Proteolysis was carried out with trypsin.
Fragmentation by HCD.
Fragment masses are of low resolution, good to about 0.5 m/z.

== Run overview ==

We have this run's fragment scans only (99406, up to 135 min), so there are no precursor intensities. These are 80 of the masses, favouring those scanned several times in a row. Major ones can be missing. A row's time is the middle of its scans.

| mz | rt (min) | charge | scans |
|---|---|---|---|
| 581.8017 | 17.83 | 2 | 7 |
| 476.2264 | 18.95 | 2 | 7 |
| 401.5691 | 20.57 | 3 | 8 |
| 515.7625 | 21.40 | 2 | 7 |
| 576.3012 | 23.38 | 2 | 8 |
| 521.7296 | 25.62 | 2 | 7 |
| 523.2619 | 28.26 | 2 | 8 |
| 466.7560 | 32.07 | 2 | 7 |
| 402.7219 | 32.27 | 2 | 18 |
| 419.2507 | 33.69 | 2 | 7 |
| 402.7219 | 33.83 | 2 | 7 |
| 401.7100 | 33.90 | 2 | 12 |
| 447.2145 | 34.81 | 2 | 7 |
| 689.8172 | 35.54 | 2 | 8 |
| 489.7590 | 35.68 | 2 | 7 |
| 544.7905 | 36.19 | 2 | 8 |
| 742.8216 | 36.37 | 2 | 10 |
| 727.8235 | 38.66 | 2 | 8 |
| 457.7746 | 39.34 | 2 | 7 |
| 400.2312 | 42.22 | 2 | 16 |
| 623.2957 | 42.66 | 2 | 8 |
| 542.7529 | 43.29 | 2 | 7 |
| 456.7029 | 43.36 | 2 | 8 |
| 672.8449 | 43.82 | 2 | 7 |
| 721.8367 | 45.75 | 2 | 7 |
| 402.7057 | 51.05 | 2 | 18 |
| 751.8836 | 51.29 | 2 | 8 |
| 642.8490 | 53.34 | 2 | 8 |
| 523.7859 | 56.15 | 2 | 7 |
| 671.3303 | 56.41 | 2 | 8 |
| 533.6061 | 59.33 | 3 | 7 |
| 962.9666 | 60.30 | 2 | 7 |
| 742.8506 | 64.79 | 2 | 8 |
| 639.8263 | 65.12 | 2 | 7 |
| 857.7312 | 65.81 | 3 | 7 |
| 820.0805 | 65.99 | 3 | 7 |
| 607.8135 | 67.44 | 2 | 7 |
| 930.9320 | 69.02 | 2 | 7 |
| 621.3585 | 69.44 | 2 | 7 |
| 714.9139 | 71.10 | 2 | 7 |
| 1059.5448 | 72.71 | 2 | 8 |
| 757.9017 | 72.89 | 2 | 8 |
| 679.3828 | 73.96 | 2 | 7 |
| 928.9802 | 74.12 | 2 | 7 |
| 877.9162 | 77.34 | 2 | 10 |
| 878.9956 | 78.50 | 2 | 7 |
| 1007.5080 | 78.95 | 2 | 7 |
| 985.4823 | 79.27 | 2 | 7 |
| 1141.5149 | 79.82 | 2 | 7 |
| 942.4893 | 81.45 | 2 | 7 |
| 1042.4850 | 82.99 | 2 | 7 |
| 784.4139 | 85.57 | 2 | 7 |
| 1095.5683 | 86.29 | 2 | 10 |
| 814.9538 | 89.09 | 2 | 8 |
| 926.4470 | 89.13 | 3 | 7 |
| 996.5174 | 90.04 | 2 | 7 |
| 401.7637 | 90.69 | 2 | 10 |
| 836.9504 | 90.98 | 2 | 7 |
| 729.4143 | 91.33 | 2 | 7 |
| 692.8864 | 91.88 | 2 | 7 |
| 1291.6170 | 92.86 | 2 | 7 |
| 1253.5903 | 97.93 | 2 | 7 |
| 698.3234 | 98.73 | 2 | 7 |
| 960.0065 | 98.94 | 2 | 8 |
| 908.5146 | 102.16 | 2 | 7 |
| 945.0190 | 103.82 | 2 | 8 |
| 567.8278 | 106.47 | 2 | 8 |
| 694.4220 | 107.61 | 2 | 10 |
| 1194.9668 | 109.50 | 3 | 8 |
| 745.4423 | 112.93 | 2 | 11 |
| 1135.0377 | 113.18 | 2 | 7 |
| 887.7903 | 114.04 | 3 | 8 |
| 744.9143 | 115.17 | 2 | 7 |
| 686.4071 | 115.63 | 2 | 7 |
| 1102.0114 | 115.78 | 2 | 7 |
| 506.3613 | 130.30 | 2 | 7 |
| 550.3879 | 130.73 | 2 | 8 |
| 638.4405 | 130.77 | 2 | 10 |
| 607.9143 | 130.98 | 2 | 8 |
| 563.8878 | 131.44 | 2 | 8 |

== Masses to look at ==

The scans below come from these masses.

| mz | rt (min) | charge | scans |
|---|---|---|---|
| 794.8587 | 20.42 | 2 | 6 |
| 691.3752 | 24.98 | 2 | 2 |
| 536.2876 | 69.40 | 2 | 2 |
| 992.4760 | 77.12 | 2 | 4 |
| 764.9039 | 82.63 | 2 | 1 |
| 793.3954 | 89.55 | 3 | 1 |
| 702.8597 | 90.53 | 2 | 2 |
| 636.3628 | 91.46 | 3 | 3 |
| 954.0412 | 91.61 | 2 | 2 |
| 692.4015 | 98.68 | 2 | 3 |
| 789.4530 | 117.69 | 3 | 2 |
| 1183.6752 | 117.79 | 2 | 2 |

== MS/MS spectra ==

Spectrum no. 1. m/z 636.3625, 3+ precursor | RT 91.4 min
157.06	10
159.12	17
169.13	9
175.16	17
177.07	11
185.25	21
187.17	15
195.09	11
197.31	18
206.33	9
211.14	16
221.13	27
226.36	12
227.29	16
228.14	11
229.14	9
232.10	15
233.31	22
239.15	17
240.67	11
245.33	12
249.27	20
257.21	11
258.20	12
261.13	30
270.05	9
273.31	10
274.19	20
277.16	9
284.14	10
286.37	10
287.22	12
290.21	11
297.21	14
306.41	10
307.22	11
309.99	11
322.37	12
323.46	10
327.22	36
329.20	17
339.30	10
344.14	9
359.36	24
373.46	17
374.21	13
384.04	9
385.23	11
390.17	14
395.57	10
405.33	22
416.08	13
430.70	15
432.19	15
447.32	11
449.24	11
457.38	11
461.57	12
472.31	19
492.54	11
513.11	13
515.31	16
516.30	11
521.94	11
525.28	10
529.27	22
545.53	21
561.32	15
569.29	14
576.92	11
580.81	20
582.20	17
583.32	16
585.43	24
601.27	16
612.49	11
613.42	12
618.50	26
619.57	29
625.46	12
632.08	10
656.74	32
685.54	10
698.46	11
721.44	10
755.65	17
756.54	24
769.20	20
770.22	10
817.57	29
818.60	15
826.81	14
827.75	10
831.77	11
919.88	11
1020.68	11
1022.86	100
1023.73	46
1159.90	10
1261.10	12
First choice: SGEPYITHPVAVAIILAR
Confidence: very high
Peak identities: y1 175.16, y3 359.36, y4 472.31, y5 585.43, y6 656.74, y7 755.65, y8 826.81, y10 1022.86, y11 1159.90, y14^2 769.20, y15^2 817.57, b3 274.19, b11^2 576.92, b16^2 831.77, y10+i 1023.73

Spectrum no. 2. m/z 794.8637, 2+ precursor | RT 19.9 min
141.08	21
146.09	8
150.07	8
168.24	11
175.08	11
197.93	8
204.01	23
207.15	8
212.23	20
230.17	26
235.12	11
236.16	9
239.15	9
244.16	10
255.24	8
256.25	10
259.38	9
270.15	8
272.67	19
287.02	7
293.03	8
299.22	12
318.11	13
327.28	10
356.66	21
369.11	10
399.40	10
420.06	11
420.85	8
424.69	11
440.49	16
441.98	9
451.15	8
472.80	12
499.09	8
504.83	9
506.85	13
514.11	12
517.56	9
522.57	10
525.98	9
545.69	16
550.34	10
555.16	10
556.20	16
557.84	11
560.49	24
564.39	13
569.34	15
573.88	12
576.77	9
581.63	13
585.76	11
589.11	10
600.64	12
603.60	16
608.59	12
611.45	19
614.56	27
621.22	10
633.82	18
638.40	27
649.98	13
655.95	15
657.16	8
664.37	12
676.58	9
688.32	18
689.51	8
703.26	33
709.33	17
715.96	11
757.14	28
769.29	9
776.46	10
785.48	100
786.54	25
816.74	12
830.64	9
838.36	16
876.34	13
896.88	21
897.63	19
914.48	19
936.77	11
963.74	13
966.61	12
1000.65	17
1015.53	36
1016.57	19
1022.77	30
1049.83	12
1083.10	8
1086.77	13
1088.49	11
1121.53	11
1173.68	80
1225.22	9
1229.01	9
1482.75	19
First choice: ADTQSATEPQGEQAR
Confidence: very high
Peak identities: y1 175.08, y5 560.49, y6 688.32, y7 785.48, y8 914.48, y9 1015.53, y11 1173.68, b3-H2O 270.15, b6-H2O 556.20, y6+i 689.51, y7+i 786.54, y9+i 1016.57

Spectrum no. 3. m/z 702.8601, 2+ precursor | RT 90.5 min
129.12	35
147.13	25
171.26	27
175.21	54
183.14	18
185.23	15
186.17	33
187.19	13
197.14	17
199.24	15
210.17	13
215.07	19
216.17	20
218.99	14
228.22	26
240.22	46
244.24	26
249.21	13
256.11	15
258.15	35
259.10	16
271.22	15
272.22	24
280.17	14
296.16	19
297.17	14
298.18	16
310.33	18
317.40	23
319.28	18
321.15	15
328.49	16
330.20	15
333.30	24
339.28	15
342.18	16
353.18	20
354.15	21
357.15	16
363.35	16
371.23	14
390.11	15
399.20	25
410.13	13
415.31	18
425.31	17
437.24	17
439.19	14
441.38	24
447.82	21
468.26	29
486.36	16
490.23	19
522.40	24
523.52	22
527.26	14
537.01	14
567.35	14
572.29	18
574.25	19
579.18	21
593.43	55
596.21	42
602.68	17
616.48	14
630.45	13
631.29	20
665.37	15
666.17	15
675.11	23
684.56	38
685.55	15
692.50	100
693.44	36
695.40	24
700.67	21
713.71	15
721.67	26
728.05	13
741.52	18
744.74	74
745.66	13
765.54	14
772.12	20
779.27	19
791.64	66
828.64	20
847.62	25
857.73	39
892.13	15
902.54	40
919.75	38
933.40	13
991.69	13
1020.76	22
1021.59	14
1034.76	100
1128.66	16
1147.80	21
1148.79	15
First choice: EQIDQVVAAFER
Confidence: very high
Peak identities: y1 175.21, y4 522.40, y5 593.43, y6 692.50, y7 791.64, y8 919.75, y9 1034.76, y10 1147.80, b2 258.15, b3 371.23, b4 486.36, b2-H2O 240.22, b3-H2O 353.18, b3-NH3 354.15, b4-H2O 468.26, b6-H2O 695.40, y6+i 693.44, y10+i 1148.79

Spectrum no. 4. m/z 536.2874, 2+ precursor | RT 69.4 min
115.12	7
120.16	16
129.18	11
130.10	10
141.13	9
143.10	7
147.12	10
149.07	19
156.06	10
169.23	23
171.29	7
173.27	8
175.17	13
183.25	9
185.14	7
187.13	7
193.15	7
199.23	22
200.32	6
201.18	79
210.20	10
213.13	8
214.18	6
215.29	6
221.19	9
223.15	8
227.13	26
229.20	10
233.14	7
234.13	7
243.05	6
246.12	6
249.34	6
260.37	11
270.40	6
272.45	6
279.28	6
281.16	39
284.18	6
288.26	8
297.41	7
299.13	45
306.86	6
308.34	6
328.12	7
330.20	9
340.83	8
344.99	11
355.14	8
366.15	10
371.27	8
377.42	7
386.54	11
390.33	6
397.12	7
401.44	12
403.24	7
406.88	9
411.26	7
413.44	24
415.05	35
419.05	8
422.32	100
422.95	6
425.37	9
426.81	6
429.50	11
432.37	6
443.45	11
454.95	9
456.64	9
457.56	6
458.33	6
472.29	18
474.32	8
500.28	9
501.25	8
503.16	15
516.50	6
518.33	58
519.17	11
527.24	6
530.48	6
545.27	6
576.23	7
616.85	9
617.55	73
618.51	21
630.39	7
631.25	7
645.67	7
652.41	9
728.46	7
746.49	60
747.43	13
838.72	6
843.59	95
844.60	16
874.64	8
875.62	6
First choice: DLPESELLR
Confidence: very high
Peak identities: y1 175.17, y2 288.26, y3 401.44, y4 530.48, y5 617.55, y6 746.49, y7 843.59, y7^2 422.32, b2 229.20, y2-H2O 270.40, y6-H2O 728.46, b3-H2O 308.34, a2 201.18, y5+i 618.51, y6+i 747.43, y7+i 844.60

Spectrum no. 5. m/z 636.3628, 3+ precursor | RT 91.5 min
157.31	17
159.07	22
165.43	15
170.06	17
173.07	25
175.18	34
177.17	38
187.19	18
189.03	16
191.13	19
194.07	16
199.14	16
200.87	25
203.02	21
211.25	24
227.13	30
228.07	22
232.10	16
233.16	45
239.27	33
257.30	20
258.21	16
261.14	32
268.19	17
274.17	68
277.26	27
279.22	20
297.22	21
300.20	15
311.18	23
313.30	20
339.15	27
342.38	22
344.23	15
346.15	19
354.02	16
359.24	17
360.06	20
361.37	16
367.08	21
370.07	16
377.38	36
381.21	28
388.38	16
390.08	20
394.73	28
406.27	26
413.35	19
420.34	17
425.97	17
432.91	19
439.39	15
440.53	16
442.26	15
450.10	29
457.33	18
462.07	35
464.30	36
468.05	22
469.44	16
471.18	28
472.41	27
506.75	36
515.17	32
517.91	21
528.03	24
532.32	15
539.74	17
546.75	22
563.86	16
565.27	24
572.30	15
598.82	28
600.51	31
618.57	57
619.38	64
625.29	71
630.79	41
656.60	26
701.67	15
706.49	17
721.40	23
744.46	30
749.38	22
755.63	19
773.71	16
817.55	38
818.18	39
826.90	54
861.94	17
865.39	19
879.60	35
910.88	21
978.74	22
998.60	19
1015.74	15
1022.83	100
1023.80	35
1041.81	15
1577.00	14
The same precursor as scan 1 and at about the same time. The peaks in common include that scan's b3, y1, y3, y6, y7, y8, y10 and y15^2.
First choice: SGEPYITHPVAVAIILAR
Confidence: very high
Peak identities: y1 175.18, y3 359.24, y6 656.60, y7 755.63, y8 826.90, y10 1022.83, y15^2 817.55, y17^2 910.88, b3 274.17, y3-NH3 342.38, y10+i 1023.80

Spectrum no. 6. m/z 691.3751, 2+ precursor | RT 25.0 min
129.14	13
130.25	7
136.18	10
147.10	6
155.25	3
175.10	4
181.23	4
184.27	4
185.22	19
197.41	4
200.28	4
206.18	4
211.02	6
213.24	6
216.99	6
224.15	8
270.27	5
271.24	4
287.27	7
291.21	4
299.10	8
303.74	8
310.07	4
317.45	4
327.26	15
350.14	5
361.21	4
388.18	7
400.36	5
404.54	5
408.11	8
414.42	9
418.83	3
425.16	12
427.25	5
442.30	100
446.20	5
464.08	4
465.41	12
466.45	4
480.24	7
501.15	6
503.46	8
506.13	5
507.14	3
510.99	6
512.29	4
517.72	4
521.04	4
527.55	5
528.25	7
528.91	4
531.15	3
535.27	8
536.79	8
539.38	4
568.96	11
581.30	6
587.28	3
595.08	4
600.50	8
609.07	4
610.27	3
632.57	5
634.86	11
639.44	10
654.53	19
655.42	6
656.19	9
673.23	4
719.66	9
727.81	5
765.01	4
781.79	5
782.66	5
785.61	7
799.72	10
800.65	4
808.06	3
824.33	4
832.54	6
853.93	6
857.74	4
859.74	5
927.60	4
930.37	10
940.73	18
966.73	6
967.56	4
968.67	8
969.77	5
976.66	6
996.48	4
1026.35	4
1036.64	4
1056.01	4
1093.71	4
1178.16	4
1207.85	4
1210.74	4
First choice: IVNSDAKPDPAVR
Confidence: very high
Peak identities: y4 442.30, y6 654.53, y7 782.66, y9 968.67, y12^2 634.86, b2 213.24, b3 327.26, b4 414.42, b6 600.50, b9 940.73, b12 1207.85, b5-NH3 512.29, a2 185.22, y6+i 655.42, y9+i 969.77

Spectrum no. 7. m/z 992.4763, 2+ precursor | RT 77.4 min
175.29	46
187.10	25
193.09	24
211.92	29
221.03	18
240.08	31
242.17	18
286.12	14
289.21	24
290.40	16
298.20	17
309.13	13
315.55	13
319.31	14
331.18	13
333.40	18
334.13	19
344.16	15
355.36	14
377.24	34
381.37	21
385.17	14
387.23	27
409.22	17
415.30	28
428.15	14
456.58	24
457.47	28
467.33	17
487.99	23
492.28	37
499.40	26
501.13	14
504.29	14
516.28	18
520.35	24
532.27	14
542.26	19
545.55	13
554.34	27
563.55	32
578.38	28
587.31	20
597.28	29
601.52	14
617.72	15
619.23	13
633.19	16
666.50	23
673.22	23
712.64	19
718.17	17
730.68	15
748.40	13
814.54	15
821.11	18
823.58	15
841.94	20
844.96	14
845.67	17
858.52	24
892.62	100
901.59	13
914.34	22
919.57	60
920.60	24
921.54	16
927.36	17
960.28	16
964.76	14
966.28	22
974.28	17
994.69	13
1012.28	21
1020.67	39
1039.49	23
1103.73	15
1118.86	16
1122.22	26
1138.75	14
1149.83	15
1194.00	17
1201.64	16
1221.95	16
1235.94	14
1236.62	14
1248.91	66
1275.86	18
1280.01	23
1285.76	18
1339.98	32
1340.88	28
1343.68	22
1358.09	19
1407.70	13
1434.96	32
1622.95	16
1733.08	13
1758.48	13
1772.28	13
First choice: EWSFGEVEKPETINYR
Confidence: very high
Peak identities: y1 175.29, y5 666.50, y7 892.62, y8 1020.67, y9 1149.83, y10 1248.91, y12 1434.96, y12^2 718.17, b2-H2O 298.20, b4-H2O 532.27

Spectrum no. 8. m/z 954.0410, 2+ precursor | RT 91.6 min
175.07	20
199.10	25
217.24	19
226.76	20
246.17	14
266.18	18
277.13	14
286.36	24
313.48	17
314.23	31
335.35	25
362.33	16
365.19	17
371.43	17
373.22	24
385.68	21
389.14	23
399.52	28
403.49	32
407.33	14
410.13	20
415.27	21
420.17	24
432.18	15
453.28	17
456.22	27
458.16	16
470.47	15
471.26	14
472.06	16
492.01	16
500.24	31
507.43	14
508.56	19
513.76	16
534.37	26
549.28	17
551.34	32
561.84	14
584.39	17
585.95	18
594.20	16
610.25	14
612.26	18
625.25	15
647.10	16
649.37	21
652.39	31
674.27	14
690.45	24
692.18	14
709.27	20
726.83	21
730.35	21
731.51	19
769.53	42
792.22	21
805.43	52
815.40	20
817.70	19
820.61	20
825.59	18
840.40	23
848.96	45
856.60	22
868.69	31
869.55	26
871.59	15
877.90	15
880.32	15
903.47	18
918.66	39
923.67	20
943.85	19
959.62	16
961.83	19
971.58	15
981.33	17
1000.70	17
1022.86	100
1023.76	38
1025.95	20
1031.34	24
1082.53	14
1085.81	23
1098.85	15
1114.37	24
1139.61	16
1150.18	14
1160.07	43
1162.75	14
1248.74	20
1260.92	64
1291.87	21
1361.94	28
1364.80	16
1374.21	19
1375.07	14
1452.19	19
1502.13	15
The same neutral mass as scan 5, at another charge and at about the same time. Shared peaks include that scan's y1, y10 and y15^2.
First choice: SGEPYITHPVAVAIILAR
Confidence: high
Peak identities: y1 175.07, y10 1022.86, y11 1160.07, y12 1260.92, y15^2 817.70, b4 371.43, b5 534.37, b7-H2O 730.35, y2 or a3 246.17, y10+i 1023.76

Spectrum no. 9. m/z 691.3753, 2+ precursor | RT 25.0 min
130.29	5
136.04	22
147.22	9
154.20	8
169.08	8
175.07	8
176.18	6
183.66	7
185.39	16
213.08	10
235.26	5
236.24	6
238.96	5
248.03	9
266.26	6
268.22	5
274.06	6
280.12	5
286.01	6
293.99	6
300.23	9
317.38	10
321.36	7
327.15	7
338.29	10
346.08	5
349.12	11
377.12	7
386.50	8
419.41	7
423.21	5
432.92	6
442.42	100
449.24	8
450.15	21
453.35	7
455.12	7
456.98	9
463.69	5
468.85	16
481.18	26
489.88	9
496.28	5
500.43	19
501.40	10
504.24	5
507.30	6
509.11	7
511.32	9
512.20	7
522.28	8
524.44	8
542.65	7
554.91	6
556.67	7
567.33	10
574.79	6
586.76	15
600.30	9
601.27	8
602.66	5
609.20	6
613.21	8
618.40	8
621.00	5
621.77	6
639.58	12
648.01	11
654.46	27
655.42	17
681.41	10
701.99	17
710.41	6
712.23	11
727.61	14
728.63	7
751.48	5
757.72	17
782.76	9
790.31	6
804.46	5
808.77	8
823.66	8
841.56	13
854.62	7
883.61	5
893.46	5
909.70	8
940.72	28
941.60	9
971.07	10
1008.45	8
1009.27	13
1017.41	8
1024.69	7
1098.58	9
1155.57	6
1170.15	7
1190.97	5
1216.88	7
The same precursor as scan 6 and at about the same time. Shared peaks include scan 6's b2, b6, b9, y4, y6 and y7.
First choice: IVNSDAKPDPAVR
Confidence: very high
Peak identities: y1 175.07, y4 442.42, y6 654.46, y7 782.76, b2 213.08, b6 600.30, b9 940.72, b5-H2O 511.32, b7-H2O 710.41, a2 185.39, b9+i 941.60

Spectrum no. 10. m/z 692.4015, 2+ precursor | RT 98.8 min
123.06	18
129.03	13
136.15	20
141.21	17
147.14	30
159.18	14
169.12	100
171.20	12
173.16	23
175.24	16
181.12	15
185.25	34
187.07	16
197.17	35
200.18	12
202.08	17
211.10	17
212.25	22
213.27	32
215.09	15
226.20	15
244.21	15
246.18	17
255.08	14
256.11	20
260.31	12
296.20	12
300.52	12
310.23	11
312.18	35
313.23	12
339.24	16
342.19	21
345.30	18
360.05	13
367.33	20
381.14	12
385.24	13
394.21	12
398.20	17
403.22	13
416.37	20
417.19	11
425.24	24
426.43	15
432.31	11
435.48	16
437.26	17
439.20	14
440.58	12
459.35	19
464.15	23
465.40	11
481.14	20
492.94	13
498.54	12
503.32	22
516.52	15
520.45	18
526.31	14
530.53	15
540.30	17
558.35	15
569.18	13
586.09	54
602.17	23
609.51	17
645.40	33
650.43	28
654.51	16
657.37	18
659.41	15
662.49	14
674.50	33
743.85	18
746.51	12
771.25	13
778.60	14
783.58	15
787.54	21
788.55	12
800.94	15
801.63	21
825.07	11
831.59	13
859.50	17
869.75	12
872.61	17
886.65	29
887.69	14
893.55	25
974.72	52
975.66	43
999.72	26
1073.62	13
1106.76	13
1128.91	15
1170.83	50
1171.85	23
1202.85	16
First choice: GVVELVQSLGGVAR
Confidence: high
Peak identities: y1 175.24, y2 246.18, y3 345.30, y5 459.35, y7 659.41, y8 787.54, y9 886.65, y10 999.72, y11 1128.91, b3 256.11, b4 385.24, b5 498.54, b4-H2O 367.33, y8+i 788.55, y9+i 887.69

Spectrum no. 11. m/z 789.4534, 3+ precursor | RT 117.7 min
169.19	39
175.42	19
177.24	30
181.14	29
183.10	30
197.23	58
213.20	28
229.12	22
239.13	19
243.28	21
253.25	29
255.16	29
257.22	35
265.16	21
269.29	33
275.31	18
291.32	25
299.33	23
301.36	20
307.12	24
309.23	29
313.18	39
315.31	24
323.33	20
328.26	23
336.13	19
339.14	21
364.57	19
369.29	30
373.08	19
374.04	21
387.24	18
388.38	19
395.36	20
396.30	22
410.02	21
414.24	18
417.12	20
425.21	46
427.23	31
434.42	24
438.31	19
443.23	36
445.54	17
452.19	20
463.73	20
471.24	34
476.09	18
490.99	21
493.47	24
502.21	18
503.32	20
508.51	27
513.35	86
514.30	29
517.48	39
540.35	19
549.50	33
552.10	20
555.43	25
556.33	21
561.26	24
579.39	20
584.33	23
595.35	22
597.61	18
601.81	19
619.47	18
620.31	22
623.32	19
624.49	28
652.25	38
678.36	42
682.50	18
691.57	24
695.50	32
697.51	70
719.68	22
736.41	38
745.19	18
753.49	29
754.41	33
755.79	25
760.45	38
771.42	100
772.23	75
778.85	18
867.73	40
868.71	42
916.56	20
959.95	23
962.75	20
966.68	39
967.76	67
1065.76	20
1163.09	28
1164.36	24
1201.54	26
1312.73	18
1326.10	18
First choice: GQGLLLAM[+15.9949]QFQPVVGLALPGAIR as its M+1 isotope
Confidence: high
Peak identities: y5 513.35, y5^2 257.22, y7 697.51, y9 867.73, y10 966.68, y11 1065.76, y14^2 719.68, b3 243.28, y5+i 514.30

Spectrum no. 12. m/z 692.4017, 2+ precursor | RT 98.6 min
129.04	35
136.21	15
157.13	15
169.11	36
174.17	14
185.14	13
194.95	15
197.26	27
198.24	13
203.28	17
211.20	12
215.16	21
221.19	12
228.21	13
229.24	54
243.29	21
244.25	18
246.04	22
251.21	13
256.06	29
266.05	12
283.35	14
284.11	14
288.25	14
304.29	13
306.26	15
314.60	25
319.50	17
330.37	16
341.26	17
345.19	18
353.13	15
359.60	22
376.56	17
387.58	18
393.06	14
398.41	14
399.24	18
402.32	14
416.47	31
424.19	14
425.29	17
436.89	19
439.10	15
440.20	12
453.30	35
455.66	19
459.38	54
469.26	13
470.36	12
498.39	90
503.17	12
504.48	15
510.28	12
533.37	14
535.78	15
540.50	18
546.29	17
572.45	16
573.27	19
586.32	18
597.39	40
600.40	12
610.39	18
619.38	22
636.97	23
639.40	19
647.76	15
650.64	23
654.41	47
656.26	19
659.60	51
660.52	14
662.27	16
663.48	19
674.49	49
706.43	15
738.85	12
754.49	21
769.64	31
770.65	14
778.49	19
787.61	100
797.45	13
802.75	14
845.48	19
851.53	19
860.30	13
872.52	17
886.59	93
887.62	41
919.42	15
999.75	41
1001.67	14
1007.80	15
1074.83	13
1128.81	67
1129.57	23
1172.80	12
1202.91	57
The same precursor as scan 10 and at about the same time. Recurring here: scan 10's b5, y3, y5, y7, y8, y9, y10 and y11.
First choice: GVVELVQSLGGVAR
Confidence: very high
Peak identities: y3 345.19, y4 402.32, y5 459.38, y6 572.45, y7 659.60, y7^2 330.37, y8 787.61, y9 886.59, y10 999.75, y11 1128.81, b2 157.13, b5 498.39, b6 597.39, a2 129.04, a3 or y2-H2O 228.21, y7+i 660.52, y9+i 887.62

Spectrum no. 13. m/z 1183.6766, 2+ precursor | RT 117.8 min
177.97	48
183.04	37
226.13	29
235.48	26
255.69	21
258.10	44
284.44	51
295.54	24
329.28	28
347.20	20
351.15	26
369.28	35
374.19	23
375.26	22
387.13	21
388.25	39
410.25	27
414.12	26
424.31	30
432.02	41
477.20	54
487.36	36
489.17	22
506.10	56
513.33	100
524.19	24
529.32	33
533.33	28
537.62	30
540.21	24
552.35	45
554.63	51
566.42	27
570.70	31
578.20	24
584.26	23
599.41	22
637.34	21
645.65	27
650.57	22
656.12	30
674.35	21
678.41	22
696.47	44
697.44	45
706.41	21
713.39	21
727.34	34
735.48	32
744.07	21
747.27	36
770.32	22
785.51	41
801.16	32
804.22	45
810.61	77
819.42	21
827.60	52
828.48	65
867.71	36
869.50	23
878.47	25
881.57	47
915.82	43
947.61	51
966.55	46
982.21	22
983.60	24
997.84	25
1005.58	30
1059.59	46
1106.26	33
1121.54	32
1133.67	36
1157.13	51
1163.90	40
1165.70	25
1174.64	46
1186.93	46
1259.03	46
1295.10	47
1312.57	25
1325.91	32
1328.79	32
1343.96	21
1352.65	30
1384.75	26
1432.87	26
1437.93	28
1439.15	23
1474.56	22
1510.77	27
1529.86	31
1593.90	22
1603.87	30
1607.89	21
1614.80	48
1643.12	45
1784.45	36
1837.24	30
First choice: GQGLLLAM[+15.9949]QFQPVVGLALPGAIR as its M+1 isotope
Confidence: low
Peak identities: y5 513.33, y7 697.44, y8 810.61, y9 867.71, y10 966.55, y11^2 533.33, y14 1437.93, y19^2 1005.58, b3-NH3 226.13

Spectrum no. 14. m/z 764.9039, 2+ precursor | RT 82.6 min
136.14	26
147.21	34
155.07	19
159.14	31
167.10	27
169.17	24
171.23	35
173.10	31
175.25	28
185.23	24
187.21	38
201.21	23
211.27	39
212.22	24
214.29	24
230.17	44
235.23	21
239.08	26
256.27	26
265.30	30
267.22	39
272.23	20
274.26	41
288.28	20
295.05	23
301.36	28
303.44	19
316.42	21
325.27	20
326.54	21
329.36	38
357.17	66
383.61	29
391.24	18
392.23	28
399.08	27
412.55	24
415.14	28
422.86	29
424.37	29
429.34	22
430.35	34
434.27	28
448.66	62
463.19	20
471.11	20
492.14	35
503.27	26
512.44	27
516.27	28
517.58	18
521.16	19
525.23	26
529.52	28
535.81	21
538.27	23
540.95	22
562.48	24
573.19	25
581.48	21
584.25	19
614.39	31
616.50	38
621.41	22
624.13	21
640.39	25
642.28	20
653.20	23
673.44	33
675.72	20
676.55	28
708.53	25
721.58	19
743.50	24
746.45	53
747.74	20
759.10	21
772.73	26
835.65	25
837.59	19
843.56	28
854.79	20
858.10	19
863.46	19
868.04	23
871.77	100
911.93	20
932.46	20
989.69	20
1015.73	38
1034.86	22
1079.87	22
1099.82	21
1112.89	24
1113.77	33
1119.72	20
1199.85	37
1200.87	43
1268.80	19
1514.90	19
First choice: ASAVTGEGIPELWAK
Confidence: very high
Peak identities: y1 147.21, y6 743.50, y10 1099.82, y11 1200.87, b3 230.17, b4 329.36, b5 430.35, b7 616.50, b8 673.44, y2-NH3 201.21, a4 301.36

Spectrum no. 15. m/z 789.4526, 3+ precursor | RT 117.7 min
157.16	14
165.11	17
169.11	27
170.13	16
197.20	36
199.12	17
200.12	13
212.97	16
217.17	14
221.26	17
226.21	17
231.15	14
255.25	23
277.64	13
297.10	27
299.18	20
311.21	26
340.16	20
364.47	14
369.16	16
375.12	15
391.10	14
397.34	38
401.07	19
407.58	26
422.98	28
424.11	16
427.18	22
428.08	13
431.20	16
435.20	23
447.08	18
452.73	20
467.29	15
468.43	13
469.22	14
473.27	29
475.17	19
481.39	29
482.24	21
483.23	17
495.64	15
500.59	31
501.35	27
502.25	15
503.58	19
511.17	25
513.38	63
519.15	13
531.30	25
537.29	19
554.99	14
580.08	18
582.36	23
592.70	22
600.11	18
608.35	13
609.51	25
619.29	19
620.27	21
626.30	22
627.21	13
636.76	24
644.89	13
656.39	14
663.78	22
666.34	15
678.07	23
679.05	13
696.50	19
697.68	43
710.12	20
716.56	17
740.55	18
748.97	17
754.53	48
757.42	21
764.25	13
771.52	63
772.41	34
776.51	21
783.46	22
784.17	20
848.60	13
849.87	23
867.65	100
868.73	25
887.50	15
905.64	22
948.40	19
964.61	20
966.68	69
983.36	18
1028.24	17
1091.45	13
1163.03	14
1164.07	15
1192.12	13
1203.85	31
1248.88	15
First choice: GQGLLLAM[+15.9949]QFQPVVGLALPGAIR as its M+1 isotope
Confidence: moderate
Peak identities: y5 513.38, y7 697.68, y9 867.65, y10 966.68, b11 1203.85, y1-H2O 157.16, y6-NH3 609.51, b2-NH3 169.11, b3-NH3 226.21, b6 or y12^2 582.36, y9+i 868.73

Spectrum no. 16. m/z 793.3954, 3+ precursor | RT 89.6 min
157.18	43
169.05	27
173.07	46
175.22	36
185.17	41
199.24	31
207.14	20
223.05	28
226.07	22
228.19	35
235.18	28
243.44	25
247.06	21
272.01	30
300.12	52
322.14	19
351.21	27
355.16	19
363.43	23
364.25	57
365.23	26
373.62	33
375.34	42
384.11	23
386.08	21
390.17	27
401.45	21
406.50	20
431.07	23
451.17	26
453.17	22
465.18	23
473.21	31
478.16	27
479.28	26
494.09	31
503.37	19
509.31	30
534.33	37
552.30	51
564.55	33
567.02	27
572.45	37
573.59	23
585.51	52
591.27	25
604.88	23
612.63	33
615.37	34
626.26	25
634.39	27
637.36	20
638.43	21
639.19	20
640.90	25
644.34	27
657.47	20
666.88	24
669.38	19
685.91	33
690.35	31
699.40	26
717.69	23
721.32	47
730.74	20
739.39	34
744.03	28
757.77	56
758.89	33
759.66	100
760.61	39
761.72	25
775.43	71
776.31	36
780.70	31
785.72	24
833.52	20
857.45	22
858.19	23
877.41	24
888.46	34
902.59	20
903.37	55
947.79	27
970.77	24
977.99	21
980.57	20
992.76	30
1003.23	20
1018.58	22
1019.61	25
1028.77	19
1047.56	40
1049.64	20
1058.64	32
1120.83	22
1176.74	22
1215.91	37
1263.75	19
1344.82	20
First choice: IEQLADEIENIYSDLEQLSR
Confidence: low
Peak identities: y1 175.22, y3 375.34, y4 503.37, y10^2 612.63, y11^2 669.38, y1-H2O 157.18

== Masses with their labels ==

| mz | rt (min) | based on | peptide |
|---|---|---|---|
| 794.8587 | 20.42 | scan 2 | ADTQSATEPQGEQAR |
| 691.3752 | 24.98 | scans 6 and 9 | IVNSDAKPDPAVR |
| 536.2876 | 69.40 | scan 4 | DLPESELLR |
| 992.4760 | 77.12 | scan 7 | EWSFGEVEKPETINYR |
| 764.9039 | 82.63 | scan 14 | ASAVTGEGIPELWAK |
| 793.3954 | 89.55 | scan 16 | IEQLADEIENIYSDLEQLSR (only a guess) |
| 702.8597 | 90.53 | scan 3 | EQIDQVVAAFER |
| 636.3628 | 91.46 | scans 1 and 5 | SGEPYITHPVAVAIILAR |
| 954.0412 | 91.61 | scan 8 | SGEPYITHPVAVAIILAR |
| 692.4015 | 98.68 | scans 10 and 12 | GVVELVQSLGGVAR |
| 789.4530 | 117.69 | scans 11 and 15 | GQGLLLAM[+15.9949]QFQPVVGLALPGAIR as its M+1 isotope |
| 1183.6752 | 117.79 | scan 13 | GQGLLLAM[+15.9949]QFQPVVGLALPGAIR as its M+1 isotope (uncertain) |